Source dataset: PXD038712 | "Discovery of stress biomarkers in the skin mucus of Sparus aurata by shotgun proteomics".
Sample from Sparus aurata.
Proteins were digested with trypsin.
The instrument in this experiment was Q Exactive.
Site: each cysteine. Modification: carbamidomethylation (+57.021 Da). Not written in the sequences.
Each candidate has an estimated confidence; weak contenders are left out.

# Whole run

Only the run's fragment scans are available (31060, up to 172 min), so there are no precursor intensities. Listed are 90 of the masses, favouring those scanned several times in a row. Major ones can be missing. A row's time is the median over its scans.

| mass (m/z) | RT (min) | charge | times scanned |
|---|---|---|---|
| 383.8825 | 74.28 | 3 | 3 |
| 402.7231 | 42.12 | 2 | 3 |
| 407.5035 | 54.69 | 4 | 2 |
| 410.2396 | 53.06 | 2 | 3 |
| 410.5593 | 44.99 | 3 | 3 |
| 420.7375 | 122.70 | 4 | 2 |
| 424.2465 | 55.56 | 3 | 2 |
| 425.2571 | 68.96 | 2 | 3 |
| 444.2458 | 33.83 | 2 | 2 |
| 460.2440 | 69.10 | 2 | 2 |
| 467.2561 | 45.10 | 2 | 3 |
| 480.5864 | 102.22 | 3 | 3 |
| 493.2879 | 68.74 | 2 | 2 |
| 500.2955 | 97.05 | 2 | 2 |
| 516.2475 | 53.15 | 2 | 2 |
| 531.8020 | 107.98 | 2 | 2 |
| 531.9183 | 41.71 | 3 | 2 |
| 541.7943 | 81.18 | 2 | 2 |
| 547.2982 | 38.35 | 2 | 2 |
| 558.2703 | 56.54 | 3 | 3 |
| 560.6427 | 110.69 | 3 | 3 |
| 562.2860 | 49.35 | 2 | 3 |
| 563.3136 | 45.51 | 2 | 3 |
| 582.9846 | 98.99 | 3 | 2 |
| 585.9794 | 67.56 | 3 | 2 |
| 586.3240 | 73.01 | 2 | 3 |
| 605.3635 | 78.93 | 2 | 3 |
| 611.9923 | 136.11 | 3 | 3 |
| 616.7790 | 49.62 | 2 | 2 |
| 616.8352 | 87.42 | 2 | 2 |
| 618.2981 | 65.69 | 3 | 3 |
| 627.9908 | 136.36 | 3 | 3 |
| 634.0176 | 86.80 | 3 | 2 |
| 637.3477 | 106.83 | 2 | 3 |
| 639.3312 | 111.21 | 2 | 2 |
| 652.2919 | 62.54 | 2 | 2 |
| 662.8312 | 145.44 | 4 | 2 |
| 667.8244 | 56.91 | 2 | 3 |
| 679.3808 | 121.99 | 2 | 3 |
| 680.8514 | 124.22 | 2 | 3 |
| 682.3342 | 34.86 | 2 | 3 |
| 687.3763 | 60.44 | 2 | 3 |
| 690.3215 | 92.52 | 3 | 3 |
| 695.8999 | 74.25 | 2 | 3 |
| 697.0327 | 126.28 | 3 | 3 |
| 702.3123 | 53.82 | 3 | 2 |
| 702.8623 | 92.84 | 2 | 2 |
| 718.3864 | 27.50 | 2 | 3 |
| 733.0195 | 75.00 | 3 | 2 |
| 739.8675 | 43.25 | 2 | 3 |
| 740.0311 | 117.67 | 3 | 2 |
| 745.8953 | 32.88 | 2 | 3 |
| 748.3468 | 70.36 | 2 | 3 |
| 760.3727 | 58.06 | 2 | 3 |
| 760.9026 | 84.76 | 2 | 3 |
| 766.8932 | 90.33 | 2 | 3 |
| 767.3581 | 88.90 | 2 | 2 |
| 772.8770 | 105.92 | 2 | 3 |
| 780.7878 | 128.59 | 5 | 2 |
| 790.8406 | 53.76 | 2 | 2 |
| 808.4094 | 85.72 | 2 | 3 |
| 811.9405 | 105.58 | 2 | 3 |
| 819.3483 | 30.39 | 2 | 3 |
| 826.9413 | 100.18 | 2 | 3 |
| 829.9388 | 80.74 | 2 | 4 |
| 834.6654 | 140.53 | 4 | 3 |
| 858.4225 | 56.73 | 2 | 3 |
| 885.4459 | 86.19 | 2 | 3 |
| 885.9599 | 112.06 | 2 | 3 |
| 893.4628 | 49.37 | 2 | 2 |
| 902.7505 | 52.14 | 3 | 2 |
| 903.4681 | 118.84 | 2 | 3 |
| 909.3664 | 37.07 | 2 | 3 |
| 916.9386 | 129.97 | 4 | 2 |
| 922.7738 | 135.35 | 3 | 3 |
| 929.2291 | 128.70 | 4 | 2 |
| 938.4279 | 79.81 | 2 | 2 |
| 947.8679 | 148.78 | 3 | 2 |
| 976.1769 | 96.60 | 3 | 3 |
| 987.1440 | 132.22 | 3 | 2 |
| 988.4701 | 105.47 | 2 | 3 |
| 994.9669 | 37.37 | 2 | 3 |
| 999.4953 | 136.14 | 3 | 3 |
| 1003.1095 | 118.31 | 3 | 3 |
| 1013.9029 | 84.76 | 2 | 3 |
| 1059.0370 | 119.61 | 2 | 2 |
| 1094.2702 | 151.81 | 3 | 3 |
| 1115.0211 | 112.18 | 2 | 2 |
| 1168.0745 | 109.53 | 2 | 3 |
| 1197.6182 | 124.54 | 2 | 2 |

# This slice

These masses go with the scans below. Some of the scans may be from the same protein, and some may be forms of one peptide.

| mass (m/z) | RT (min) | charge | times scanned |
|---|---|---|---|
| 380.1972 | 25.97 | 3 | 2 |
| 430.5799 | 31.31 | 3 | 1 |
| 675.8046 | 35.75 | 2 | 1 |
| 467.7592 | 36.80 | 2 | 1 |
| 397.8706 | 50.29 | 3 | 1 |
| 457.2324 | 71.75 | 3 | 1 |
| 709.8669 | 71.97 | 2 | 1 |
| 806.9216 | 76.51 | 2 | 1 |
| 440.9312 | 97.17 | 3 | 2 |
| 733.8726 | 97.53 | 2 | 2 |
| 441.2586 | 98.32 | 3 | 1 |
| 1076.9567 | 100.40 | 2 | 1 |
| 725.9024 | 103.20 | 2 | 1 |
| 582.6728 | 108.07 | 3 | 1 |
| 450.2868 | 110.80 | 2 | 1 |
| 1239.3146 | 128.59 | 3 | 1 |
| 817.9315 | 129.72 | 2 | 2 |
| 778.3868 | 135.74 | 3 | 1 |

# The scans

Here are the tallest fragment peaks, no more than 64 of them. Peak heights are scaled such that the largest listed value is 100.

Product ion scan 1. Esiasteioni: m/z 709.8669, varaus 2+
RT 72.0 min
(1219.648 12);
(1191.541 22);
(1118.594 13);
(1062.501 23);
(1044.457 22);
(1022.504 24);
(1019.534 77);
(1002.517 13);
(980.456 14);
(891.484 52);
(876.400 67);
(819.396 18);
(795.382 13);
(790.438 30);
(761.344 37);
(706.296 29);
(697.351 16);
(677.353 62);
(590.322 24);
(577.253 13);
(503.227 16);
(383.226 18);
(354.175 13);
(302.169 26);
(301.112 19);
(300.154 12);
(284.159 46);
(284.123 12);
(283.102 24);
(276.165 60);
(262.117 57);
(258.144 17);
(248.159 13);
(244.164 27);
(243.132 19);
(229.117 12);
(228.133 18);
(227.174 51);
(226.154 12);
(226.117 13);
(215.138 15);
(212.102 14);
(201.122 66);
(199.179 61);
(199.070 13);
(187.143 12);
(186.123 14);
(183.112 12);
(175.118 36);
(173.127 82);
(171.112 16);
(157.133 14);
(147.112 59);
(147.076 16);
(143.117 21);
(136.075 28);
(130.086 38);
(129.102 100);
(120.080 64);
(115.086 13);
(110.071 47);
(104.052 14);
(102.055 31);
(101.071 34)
Peak labels: no assignments
Candidate: no confident match
Several fragments fit a peptide of similar m/z: SITVQTISGTGSLR [z=2] - 175.12 y1, 201.12 b2, 302.17 b3, 590.32 y6, 677.35 y7, 790.44 y8, 891.48 y9

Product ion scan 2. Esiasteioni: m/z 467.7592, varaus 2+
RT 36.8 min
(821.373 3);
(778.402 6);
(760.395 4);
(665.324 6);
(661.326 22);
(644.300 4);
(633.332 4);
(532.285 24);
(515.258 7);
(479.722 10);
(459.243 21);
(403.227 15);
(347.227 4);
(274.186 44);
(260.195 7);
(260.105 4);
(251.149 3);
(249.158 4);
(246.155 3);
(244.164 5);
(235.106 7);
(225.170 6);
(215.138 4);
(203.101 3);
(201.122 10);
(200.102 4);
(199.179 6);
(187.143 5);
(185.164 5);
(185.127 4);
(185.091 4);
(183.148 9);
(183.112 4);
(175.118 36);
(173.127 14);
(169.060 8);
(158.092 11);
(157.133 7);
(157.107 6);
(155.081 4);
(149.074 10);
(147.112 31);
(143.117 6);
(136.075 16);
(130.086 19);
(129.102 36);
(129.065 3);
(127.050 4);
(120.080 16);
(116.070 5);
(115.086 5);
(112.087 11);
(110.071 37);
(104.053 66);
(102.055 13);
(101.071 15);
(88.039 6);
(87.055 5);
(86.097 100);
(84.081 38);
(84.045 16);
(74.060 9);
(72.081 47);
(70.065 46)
Peak labels: 175.12 y1 +R, 274.19 y2 +V, 403.23 y3 +E, 665.32 y5 +FD, 778.40 y6 +I, 532.29 b4, 661.33 b5 +E, 760.40 b6 +V, 157.11 y1-H2O, 158.09 y1-NH3, 515.26 b4-NH3, 644.30 b5-NH3, 633.33 a5, 459.24 parent-NH3²⁺, 72.08 imm(V), 84.05 imm(E-H2O), 86.10 imm(L/I), 88.04 imm(D), 102.06 imm(E), 112.09 imm(R-NH3), 120.08 imm(F)
Candidate: RIFDEVR (0.99)
Protein: glycogenin glucosyltransferase (GYG1, A0A671XNK9)

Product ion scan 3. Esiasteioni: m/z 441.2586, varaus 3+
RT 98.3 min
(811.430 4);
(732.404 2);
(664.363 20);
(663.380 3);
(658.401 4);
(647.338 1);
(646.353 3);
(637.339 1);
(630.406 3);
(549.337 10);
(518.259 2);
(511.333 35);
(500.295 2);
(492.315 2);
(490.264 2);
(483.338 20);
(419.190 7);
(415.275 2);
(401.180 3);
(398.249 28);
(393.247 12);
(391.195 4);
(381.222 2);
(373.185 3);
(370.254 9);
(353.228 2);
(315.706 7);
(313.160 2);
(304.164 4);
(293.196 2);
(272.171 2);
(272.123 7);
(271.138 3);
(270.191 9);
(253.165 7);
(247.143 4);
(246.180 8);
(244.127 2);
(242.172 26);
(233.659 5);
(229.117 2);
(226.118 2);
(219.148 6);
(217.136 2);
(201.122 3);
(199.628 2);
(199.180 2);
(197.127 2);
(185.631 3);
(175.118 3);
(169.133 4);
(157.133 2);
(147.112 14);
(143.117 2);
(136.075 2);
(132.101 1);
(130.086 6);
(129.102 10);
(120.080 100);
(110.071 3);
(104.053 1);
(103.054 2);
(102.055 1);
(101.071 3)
Peak labels: 147.11 y1 +K, 246.18 y2 +V, 393.25 y3 +F, 197.13 y3²⁺, 492.32 y4 +V, 549.34 y5 +G, 664.36 y6 +N(deam), 811.43 y7 +F, 270.19 b2 +LR, 398.25 b3 +Q, 199.63 b3²⁺, 511.33 b4 +I, 658.40 b5 +F, 129.10 y1-H2O, 130.09 y1-NH3, 647.34 y6-NH3, 253.17 b2-NH3, 381.22 b3-NH3, 370.25 a3, 483.34 a4, 630.41 a5, 219.15 VF-CO internal, 247.14 VF internal, 272.12 N(deam)GV internal, 304.16 GVF internal, 419.19 FN(deam)GV internal, 101.07 imm(Q), 120.08 imm(F)
Candidate: LRQIFN(deam)GVFVK (0.99)
Protein: Large ribosomal subunit protein uL30 (RPL7, A0A671XS97)

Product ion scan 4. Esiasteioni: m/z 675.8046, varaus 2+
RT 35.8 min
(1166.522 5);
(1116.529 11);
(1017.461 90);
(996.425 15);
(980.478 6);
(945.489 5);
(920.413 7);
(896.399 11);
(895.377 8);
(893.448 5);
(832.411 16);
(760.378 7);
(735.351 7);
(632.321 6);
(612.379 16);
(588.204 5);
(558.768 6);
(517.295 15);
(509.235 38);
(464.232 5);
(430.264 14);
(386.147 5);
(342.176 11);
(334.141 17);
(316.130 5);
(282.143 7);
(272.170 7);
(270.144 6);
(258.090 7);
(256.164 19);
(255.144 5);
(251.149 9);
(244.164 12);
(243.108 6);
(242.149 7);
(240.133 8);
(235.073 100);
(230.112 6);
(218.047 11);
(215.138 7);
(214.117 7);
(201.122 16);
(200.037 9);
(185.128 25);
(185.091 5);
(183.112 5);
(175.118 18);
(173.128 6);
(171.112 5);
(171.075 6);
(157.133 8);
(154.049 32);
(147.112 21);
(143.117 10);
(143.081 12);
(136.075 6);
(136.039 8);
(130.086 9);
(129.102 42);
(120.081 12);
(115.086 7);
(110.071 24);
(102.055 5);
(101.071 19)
Peak labels: 147.11 y1 +K, 430.26 y4 +PSV, 517.30 y5 +S, 632.32 y6 +D, 760.38 y7 +Q, 920.41 y8 +C, 1017.46 y9 +P, 509.24 y9²⁺, 1116.53 y10 +V, 558.77 y10²⁺, 235.07 b2 +SM(ox), 334.14 b3 +V, 129.10 y1-H2O, 130.09 y1-NH3, 171.08 b2-CH4SO, 270.14 b3-CH4SO, 316.13 b3-H2O, 386.15 PCQ internal, 588.20 PCQDS internal, 101.07 imm(Q)
Candidate: SM(ox)VPCQDSPSVK (0.99)
Protein: Leukotriene A(4) hydrolase (LTA4H, A0A671UFN3)

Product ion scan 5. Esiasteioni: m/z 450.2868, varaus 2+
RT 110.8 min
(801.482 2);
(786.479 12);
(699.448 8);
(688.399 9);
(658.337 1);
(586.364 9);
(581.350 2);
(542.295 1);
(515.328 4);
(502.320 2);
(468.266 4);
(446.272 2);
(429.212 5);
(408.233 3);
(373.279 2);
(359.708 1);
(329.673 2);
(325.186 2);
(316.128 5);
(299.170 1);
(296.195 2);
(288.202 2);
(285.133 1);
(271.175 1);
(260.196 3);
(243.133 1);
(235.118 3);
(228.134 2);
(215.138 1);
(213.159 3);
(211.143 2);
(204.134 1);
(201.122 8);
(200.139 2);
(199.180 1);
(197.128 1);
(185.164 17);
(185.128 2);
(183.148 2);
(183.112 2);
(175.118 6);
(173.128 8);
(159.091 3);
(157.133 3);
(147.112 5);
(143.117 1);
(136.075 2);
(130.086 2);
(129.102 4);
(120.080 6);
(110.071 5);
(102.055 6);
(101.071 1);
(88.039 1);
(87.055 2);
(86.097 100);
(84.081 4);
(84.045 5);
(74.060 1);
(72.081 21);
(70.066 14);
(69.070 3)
Peak labels: 175.12 y1 +R, 288.20 y2 +L, 515.33 y4 +NL, 586.36 y5 +A, 699.45 y6 +L, 786.48 y7 +S, 201.12 b2 +IS, 271.18 y2-NH3, 183.11 b2-H2O, 296.20 b3-H2O, 173.13 a2, 157.13 LA-CO internal, 185.13 LA internal, 200.14 NL-CO internal, 228.13 NL internal, 299.17 LAN internal, 86.10 imm(L/I), 87.06 imm(N)
Candidate: ISLANLLR (0.50) or ISLANIIR (0.50)
Protein: Mitochondrial peptide methionine sulfoxide reductase (msraa, A0A671UEN8)

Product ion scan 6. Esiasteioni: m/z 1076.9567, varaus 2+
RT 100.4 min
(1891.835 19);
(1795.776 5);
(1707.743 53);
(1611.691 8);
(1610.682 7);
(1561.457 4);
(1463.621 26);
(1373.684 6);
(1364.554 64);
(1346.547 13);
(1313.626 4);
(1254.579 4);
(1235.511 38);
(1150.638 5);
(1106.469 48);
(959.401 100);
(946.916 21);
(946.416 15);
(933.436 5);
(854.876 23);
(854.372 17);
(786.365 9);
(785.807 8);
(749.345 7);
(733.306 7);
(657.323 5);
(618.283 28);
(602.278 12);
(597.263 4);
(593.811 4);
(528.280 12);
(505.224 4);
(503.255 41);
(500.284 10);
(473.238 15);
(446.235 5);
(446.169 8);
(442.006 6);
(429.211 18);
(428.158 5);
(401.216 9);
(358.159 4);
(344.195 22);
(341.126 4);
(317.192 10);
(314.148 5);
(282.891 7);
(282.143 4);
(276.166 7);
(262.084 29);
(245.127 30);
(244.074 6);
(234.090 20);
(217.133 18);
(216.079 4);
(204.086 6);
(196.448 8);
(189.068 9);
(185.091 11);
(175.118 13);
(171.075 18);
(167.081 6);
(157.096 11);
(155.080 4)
Peak labels: 175.12 y1 +R, 317.19 y3 +AA, 446.24 y4 +E, 503.26 y5 +G, 618.28 y6 +D, 733.31 y7 +D, 959.40 y9 +PE, 1106.47 y10 +F, 1235.51 y11 +E, 1364.55 y12 +E, 1463.62 y13 +V, 1610.68 y14 +F, 1707.74 y15 +P, 854.37 y15²⁺, 1891.84 y17 +PS, 946.42 y17²⁺, 262.08 b2 +CT, 446.17 b4 +PS, 429.21 y4-NH3, 1346.55 y12-H2O, 244.07 b2-H2O, 341.13 b3-H2O, 428.16 b4-H2O, 234.09 a2, 157.10 PS-CO internal, 167.08 PS-H2O internal, 185.09 PS internal, 217.13 PF-CO internal, 245.13 PF internal, 282.14 PSP internal, 344.20 PFV internal, 358.16 VEE internal, 473.24 PFVE internal, 505.22 FVEE internal, 528.28 PSPFV internal, 602.28 PFVEE internal, 657.32 PSPFVE internal, 749.35 PFVEEF internal, 854.88 y15²⁺+i, 946.92 y17²⁺+i, 1611.69 y14+i
Candidate: CTPSPFVEEFPEDDGEAAR (0.99)
Protein: Glutamate--cysteine ligase (GCLC, A0A671YMF6)

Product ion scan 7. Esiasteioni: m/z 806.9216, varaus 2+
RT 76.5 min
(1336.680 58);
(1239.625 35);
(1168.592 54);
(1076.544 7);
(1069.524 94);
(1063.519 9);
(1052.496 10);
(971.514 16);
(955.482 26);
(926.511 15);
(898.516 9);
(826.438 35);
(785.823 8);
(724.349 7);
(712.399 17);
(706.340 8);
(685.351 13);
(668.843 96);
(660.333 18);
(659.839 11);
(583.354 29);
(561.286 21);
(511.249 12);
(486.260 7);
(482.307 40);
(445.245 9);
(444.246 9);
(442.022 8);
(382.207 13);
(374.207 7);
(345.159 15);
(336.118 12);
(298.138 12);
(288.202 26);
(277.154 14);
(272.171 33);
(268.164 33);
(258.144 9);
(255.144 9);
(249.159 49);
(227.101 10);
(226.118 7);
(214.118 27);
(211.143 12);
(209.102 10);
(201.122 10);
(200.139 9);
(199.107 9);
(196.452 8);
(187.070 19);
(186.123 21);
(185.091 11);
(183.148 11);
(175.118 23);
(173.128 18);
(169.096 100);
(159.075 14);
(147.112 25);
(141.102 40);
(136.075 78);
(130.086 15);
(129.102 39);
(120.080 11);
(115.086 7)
Peak labels: 175.12 y1 +R, 272.17 y2 +P, 482.31 y4 +PL, 583.35 y5 +T, 712.40 y6 +E, 826.44 y7 +N, 955.48 y8 +E, 1069.52 y9 +N, 1168.59 y10 +V, 1239.63 y11 +A, 1336.68 y12 +P, 668.84 y12²⁺, 277.15 b2 +LY, 374.21 b3 +P, 445.25 b4 +A, 255.14 y2-NH3, 1052.50 y9-NH3, 659.84 y12-H2O²⁺, 660.33 y12-NH3²⁺, 249.16 a2, 141.10 PA-CO internal, 169.10 PA internal, 183.15 PL-CO internal, 186.12 VN-CO internal, 199.11 TP internal, 211.14 PL internal, 214.12 VN internal, 268.16 PAV internal, 382.21 PAVN internal, 511.25 PAVNE internal, 136.08 imm(Y)
Candidate: LYPAVNENETPLPR (0.99)
Protein: RAN binding protein 9 (RANBP9, A0A671X9J2)

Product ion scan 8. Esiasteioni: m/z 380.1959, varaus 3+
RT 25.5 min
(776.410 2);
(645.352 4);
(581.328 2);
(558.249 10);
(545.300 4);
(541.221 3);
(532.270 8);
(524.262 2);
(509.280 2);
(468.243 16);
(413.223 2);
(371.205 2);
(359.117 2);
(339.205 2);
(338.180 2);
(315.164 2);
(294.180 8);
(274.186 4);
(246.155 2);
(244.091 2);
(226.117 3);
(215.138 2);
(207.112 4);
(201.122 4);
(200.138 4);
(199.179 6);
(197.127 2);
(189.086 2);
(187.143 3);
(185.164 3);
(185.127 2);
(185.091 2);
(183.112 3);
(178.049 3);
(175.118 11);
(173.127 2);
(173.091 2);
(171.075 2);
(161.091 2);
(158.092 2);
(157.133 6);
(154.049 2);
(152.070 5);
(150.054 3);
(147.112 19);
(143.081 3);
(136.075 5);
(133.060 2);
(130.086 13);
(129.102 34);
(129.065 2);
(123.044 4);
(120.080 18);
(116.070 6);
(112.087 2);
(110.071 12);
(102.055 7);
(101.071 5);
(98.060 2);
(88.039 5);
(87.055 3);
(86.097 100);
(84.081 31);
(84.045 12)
Peak labels: 147.11 y1 +K, 294.18 y2 +F, 468.24 y4 +SS, 581.33 y5 +L, 200.14 b2 +AK, 315.16 b3 +D, 558.25 b5 +QD, 129.10 y1-H2O, 130.09 y1-NH3, 183.11 b2-NH3, 541.22 b5-NH3, 173.13 LS-CO internal, 201.12 LS internal, 244.09 DQ internal, 359.12 DQD internal, 84.05 imm(Q-NH3), 84.08 imm(K-NH3), 86.10 imm(L/I), 88.04 imm(D), 101.07 imm(Q), 120.08 imm(F)
Candidate: AKDQDLSSFK (0.99)
Protein: Leukotriene A(4) hydrolase (LTA4H, A0A671UFN3)

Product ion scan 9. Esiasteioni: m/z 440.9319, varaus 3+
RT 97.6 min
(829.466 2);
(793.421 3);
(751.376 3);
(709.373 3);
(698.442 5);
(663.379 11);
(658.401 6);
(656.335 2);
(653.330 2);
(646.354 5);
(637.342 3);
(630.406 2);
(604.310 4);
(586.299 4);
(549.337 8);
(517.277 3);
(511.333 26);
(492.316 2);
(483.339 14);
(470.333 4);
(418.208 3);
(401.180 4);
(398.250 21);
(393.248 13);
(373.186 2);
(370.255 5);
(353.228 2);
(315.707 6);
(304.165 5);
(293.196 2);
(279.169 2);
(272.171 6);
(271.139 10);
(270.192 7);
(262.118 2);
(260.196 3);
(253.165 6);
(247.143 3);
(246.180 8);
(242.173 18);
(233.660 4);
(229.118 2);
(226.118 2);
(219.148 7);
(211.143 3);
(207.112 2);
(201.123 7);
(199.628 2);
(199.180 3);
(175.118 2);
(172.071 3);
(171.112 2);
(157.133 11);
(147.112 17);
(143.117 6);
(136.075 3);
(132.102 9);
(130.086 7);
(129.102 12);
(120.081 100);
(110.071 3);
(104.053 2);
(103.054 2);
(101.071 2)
Relative to scan 3, this peptide measures about 0.98 Da lighter. The peaks in common include that scan's b3²⁺, b4, b5, y1, y2, y3, y4 and y5. Shifted by that mass: that scan's y6 to 663.38.
Peak labels: 147.11 y1 +K, 246.18 y2 +V, 393.25 y3 +F, 492.32 y4 +V, 549.34 y5 +G, 663.38 y6 +N, 270.19 b2 +LR, 398.25 b3 +Q, 199.63 b3²⁺, 511.33 b4 +I, 658.40 b5 +F, 829.47 b7 +NG, 129.10 y1-H2O, 130.09 y1-NH3, 646.35 y6-NH3, 793.42 y7-NH3, 253.17 b2-NH3, 370.26 a3, 483.34 a4, 630.41 a5, 172.07 NG internal, 219.15 VF-CO internal, 247.14 VF internal, 262.12 FN internal, 271.14 NGV internal, 304.17 GVF internal, 418.21 FNGV internal, 101.07 imm(Q), 120.08 imm(F)
Candidate: LRQIFNGVFVK (0.99)
Protein: Large ribosomal subunit protein uL30 (RPL7, A0A671XS97)

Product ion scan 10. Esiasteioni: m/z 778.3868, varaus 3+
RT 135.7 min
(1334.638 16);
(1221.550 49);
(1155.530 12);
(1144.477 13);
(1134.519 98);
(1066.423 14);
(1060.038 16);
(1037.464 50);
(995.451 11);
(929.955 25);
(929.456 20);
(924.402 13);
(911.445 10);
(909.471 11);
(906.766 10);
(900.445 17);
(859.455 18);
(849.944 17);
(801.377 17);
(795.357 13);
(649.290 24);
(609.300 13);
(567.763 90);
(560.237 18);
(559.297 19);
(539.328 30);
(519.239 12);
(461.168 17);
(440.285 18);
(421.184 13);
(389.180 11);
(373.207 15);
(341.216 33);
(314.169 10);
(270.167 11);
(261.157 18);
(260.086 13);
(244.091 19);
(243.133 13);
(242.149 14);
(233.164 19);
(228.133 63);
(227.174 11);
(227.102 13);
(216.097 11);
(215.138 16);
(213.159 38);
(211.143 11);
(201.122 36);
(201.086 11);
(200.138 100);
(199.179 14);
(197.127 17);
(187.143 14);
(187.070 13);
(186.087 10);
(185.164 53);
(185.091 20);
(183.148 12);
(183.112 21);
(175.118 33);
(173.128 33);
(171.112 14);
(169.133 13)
Peak labels: 421.18 y3 +NCK, 649.29 y5 +VE, 389.18 y6²⁺ +Q, 1037.46 y8 +PY, 519.24 y8²⁺, 1134.52 y9 +P, 567.76 y9²⁺, 1221.55 y10 +S, 1334.64 y11 +I, 228.13 b2 +NI, 341.22 b3 +I, 440.29 b4 +V, 801.38 b7 +MDD, 900.45 b8 +V, 200.14 a2, 173.13 IS-CO internal, 183.11 IS-H2O internal, 185.09 SP internal, 185.16 IV-CO internal, 199.18 II-CO internal, 201.12 IS internal, 213.16 IV internal, 216.10 EN-CO internal, 227.17 II internal, 244.09 EN internal, 314.17 DVV internal, 461.17 VMDD internal
Candidate: NIIVMDDVVISPPYQVENCK (0.99)
Protein: LSM12 homolog b (LSM12, A0A671YF40)

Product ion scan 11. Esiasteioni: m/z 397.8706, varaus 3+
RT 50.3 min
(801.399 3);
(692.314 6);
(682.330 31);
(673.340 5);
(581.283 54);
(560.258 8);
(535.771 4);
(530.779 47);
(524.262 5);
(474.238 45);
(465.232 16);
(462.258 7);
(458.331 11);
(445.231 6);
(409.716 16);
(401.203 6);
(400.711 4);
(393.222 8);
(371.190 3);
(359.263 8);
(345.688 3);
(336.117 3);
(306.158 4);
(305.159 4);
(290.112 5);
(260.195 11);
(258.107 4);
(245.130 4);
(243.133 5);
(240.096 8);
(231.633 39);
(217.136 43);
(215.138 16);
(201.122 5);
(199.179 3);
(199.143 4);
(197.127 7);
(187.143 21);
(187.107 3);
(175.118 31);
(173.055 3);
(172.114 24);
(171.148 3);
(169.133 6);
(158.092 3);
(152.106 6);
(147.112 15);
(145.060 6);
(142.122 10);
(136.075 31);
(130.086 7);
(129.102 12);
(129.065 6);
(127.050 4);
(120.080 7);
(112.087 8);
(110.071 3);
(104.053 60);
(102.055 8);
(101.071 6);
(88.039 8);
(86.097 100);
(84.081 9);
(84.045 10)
Peak labels: 175.12 y1 +R, 462.26 y3 +MR, 231.63 y3²⁺, 345.69 y5²⁺ +LD, 409.72 y6²⁺ +Q, 474.24 y7²⁺ +E, 530.78 y8²⁺ +L, 245.13 b2 +ML, 158.09 y1-NH3, 445.23 y3-NH3, 560.26 y4-NH3, 673.34 y5-NH3, 801.40 y6-NH3, 400.71 y6-H2O²⁺, 401.20 y6-NH3²⁺, 465.23 y7-H2O²⁺, 217.14 a2, 215.14 LE-CO internal, 240.10 EQ-H2O internal, 243.13 LE internal, 258.11 EQ internal, 371.19 LEQ internal, 84.05 imm(E-H2O), 86.10 imm(L/I), 88.04 imm(D), 101.07 imm(Q), 102.06 imm(E), 104.05 imm(M), 112.09 imm(R-NH3)
Candidate: MLEQLDMRR (0.99)
Protein: RNA helicase (DDX39A, A0A671YEA2)

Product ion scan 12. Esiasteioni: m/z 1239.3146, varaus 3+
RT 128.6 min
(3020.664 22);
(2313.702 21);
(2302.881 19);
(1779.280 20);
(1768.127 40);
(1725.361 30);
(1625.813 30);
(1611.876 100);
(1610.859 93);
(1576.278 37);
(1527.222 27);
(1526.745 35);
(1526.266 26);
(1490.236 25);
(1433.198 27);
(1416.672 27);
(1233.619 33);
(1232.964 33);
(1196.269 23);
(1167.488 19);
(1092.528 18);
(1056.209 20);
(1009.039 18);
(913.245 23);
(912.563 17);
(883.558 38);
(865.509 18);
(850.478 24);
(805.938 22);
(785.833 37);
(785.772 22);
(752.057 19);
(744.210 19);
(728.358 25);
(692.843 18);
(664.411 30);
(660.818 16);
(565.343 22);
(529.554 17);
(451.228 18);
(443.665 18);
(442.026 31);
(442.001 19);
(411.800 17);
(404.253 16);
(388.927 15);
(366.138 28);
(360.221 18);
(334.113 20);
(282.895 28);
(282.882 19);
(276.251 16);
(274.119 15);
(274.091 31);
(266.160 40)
Peak labels: 360.22 y4, 883.56 y9, 1610.86 y16, 805.94 y16²⁺, 1490.24 y28²⁺, 266.16 b2 +KH, 565.34 b5 +TVV, 664.41 b6 +V, 850.48 b8 +AD, 692.84 b13²⁺, 728.36 b14²⁺ +A, 1092.53 b20-NH3²⁺, 1232.96 parent-NH3³⁺, 1611.88 y16+i
Candidate: KHTVVVADTGDFNAIDEYKPQDATTNPSLILAAAK at M+2 (0.85)
Protein: Transaldolase (TALDO1, A0A671TRA6)

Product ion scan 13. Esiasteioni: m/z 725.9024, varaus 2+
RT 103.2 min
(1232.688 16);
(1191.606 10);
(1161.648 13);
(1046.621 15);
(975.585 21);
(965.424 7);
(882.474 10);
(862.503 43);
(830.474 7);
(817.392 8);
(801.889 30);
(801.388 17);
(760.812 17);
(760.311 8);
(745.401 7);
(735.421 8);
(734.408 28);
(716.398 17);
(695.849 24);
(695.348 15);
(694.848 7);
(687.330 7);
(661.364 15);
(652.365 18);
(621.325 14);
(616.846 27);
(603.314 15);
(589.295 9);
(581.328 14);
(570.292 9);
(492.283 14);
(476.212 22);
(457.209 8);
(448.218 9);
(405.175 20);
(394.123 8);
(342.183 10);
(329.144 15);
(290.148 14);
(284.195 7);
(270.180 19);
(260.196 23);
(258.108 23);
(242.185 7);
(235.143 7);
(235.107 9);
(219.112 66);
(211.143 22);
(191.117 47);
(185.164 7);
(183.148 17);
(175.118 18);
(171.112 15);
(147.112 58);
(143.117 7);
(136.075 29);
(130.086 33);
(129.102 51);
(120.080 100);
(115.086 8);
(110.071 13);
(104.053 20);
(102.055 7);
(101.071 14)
Peak labels: 147.11 y1 +K, 260.20 y2 +I, 492.28 y4 +TM, 621.33 y5 +E, 734.41 y6 +L, 862.50 y7 +K, 975.59 y8 +I, 1046.62 y9 +A, 1161.65 y10 +D, 581.33 y10²⁺, 1232.69 y11 +A, 616.85 y11²⁺, 652.37 y12²⁺ +A, 219.11 b2 +FA, 290.15 b3 +A, 405.18 b4 +D, 476.21 b5 +A, 589.30 b6 +I, 830.47 b8 +KL, 1191.61 b11 +ETM, 129.10 y1-H2O, 130.09 y1-NH3, 242.19 y2-H2O, 603.31 y5-H2O, 716.40 y6-H2O, 191.12 a2, 448.22 a5, 258.11 AAD internal, 329.14 AADA internal, 102.06 imm(E), 104.05 imm(M), 120.08 imm(F)
Candidate: FAADAIKLETMIK (0.99)
Protein: Transaldolase (TALDO1, A0A671TRA6)

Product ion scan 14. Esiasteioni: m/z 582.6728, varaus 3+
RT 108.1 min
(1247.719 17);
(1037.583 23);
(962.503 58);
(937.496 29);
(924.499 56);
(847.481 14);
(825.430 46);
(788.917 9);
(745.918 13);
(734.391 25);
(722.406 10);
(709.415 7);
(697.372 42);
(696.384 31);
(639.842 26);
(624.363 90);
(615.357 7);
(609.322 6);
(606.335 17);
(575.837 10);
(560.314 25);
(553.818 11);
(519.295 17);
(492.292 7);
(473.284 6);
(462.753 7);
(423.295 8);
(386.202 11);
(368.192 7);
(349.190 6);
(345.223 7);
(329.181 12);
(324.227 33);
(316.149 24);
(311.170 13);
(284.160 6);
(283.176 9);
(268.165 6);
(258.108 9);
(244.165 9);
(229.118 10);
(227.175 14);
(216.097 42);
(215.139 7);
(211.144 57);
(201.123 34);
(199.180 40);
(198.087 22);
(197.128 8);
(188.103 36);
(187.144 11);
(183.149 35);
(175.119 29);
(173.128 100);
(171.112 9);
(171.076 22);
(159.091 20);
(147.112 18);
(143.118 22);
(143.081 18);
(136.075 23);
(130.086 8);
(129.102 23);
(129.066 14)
Peak labels: 175.12 y1 +R, 473.28 y4 +ANL, 560.31 y5 +S, 697.37 y6 +H, 349.19 y6²⁺, 825.43 y7 +Q, 924.50 y8 +V, 462.75 y8²⁺, 1037.58 y9 +I, 519.30 y9²⁺, 575.84 y10²⁺ +L, 1247.72 y11 +P, 624.36 y11²⁺, 216.10 b2 +NT, 329.18 b3 +L, 386.20 b4 +G, 615.36 y11-H2O²⁺, 198.09 b2-H2O, 311.17 b3-H2O, 368.19 b4-H2O, 188.10 a2, 268.17 GIP internal, 324.23 IPL internal, 423.30 PLIV internal
Candidate: NTLGIPLIVQHSANLR (0.99)
Protein: Vacuolar protein sorting 13 homolog C (VPS13C, A0A671VVB0)

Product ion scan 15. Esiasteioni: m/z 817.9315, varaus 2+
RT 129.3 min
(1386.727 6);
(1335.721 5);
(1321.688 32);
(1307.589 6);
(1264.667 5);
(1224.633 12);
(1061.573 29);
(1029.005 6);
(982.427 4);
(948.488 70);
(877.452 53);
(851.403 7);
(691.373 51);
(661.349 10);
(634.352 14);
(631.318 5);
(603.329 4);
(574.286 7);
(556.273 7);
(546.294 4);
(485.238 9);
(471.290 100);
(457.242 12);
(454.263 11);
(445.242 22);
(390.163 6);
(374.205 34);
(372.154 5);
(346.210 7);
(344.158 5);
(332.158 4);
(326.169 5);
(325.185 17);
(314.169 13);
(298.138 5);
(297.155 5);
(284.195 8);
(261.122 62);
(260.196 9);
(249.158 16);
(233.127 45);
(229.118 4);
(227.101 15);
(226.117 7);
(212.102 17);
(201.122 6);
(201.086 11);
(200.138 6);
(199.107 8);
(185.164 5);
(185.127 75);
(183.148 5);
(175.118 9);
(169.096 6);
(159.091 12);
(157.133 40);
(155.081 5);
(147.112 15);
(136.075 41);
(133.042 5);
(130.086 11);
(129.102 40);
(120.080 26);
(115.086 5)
Peak labels: 147.11 y1 +K, 260.20 y2 +L, 471.29 y4 +PN, 634.35 y5 +Y, 691.37 y6 +G, 877.45 y7 +W, 948.49 y8 +A, 1061.57 y9 +I, 1224.63 y10 +Y, 1321.69 y11 +P, 661.35 y11²⁺, 185.13 b2 +IA, 314.17 b3 +E, 574.29 b5 +PY, 129.10 y1-H2O, 130.09 y1-NH3, 454.26 y4-NH3, 556.27 b5-H2O, 157.13 a2, 199.11 EP-CO internal, 201.09 AE internal, 212.10 PN internal, 227.10 EP internal, 233.13 PY-CO internal, 261.12 PY internal, 298.14 AEP internal, 325.19 PNL internal, 372.15 EPY-H2O internal, 374.21 PYI internal, 390.16 EPY internal, 445.24 PYIA internal, 631.32 PYIAW internal, 136.08 imm(Y), 159.09 imm(W)
Candidate: IAEPYIAWGYPNLK (0.99)
Protein: Large ribosomal subunit protein uL30 (RPL7, A0A671XS97)

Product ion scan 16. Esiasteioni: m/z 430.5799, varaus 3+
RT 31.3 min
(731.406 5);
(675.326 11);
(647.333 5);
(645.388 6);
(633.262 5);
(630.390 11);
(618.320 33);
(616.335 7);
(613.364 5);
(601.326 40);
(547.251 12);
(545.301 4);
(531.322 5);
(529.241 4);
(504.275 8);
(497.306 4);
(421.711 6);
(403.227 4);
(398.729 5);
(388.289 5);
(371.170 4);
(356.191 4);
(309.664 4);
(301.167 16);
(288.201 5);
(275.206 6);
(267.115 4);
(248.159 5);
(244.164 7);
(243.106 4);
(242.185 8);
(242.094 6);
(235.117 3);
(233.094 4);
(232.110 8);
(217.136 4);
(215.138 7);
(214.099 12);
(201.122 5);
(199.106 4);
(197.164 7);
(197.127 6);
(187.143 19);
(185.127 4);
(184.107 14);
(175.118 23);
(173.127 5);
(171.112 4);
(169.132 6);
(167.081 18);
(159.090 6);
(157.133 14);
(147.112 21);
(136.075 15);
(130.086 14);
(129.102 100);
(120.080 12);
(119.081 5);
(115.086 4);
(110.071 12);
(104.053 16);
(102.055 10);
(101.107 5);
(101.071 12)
Peak labels: 147.11 y1 +K, 275.21 y2 +K, 388.29 y3 +L, 630.39 y5 +NQ, 547.25 b5, 129.10 y1-H2O, 130.09 y1-NH3, 613.36 y5-NH3, 371.17 b3-H2O, 529.24 b5-H2O, 101.11 a1, 101.07 imm(Q), 102.06 imm(E), 104.05 imm(M)
Candidate: KMESALNQLKK (0.99)
Protein: Transaldolase (TALDO1, A0A671TRA6)

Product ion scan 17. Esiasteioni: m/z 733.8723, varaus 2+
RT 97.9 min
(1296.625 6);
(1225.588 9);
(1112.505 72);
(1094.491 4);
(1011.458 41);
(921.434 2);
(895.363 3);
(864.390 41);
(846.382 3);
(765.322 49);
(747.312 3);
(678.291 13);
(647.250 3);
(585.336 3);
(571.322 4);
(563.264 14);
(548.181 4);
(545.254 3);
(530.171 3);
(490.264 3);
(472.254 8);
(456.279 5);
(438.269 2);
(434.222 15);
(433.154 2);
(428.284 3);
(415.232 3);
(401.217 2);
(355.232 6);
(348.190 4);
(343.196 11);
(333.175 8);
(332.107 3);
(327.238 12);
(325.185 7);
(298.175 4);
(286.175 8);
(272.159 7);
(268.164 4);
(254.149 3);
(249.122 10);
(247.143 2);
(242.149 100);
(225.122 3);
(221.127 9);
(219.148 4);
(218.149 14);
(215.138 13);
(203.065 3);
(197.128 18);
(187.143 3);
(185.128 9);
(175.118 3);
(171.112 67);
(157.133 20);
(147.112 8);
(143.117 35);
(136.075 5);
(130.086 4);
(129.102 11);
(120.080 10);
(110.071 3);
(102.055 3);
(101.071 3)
Peak labels: 147.11 y1 +K, 218.15 y2 +A, 333.18 y3 +D, 434.22 y4 +T, 563.26 y5 +E, 678.29 y6 +D, 765.32 y7 +S, 864.39 y8 +V, 1011.46 y9 +F, 1112.51 y10 +T, 1225.59 y11 +I, 1296.63 y12 +A, 171.11 b2 +GL, 242.15 b3 +A, 355.23 b4 +I, 456.28 b5 +T, 129.10 y1-H2O, 130.09 y1-NH3, 545.25 y5-H2O, 747.31 y7-H2O, 846.38 y8-H2O, 1094.49 y10-H2O, 438.27 b5-H2O, 585.34 b6-H2O, 143.12 a2, 327.24 a4, 428.28 a5, 157.13 LA-CO internal, 185.13 LA internal, 187.14 IT-CO internal, 197.13 IT-H2O internal, 203.07 SD internal, 215.14 IT internal, 219.15 FV-CO internal, 221.13 TF-CO internal, 247.14 FV internal, 249.12 TF internal, 268.16 AIT-H2O internal, 286.18 AIT internal, 332.11 SDE internal, 348.19 TFV internal, 433.15 SDET internal, 102.06 imm(E), 120.08 imm(F)
Candidate: GLAITFVSDETDAK (0.99)
Protein: RNA helicase (DDX39A, A0A671YEA2)

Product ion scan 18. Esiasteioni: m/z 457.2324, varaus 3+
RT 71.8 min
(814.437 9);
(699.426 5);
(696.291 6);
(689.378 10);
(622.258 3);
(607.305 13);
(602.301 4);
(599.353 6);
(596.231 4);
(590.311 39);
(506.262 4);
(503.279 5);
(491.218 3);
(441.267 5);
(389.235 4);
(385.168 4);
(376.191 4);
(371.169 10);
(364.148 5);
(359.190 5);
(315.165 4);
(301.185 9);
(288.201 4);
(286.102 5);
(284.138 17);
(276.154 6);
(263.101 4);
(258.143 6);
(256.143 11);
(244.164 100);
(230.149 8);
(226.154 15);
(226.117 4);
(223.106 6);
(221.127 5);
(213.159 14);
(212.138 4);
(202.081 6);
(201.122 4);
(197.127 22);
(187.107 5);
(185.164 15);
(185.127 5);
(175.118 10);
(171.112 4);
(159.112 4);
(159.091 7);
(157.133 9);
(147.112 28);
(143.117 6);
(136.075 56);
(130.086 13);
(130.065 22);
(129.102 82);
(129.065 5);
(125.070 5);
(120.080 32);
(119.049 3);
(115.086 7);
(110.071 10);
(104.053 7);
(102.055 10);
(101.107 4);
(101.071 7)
Peak labels: 147.11 y1 +K, 244.16 y2 +P, 359.19 y3 +D, 506.26 y4 +F, 607.31 y5 +T, 230.15 b2 +TK, 129.10 y1-H2O, 130.09 y1-NH3, 226.15 y2-H2O, 212.14 b2-H2O, 364.15 TFD internal, 371.17 PWS internal, 101.11 imm(K), 120.08 imm(F), 136.08 imm(Y), 159.09 imm(W)
Candidate: TKPWSYTFDPK (0.99)
Protein: glycogenin glucosyltransferase (GYG1, A0A671XNK9)

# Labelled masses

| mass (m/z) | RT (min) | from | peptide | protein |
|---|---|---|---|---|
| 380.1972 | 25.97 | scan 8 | AKDQDLSSFK | LTA4H |
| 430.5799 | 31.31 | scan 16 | KMESALNQLKK | TALDO1 |
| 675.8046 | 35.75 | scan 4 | SM(ox)VPCQDSPSVK | LTA4H |
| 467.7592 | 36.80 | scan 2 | RIFDEVR | GYG1 |
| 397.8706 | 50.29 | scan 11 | MLEQLDMRR | DDX39A |
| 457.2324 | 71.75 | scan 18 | TKPWSYTFDPK | GYG1 |
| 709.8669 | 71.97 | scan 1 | unknown | - |
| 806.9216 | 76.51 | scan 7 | LYPAVNENETPLPR | RANBP9 |
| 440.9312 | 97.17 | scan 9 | LRQIFNGVFVK | RPL7 |
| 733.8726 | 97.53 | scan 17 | GLAITFVSDETDAK | DDX39A |
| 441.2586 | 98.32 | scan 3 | LRQIFN(deam)GVFVK | RPL7 |
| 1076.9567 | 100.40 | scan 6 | CTPSPFVEEFPEDDGEAAR | GCLC |
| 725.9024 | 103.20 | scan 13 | FAADAIKLETMIK | TALDO1 |
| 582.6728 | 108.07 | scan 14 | NTLGIPLIVQHSANLR | VPS13C |
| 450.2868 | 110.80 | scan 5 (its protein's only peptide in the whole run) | ISLANLLR (I or L uncertain) | msraa (rests on one peptide) |
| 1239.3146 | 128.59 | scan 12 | KHTVVVADTGDFNAIDEYKPQDATTNPSLILAAAK at M+2 | TALDO1 |
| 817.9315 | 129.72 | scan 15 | IAEPYIAWGYPNLK | RPL7 |
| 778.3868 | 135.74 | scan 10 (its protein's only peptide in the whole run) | NIIVMDDVVISPPYQVENCK | LSM12 (rests on one peptide) |

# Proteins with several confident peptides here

- Scans 2 and 18: 2 peptides of glycogenin glucosyltransferase (GYG1, A0A671XNK9). These scans cover residues 53-59 and 217-227 of its 345 residues.
- Scans 3, 9 and 15: 2 peptides of Large ribosomal subunit protein uL30 (RPL7, A0A671XS97). These scans cover residues 114-124 and 135-148 of its 248 residues.
- Scans 4 and 8: 2 peptides of Leukotriene A(4) hydrolase (LTA4H, A0A671UFN3). These scans cover residues 140-151 and 476-485 of its 615 residues.
- Scans 11 and 17: 2 peptides of RNA helicase (DDX39A, A0A671YEA2). These scans cover residues 224-232 and 408-421 of its 451 residues.
- Scans 12, 13 and 16: 3 peptides of Transaldolase (TALDO1, A0A671TRA6). These scans cover residues 11-55 and 316-328 of its 339 residues.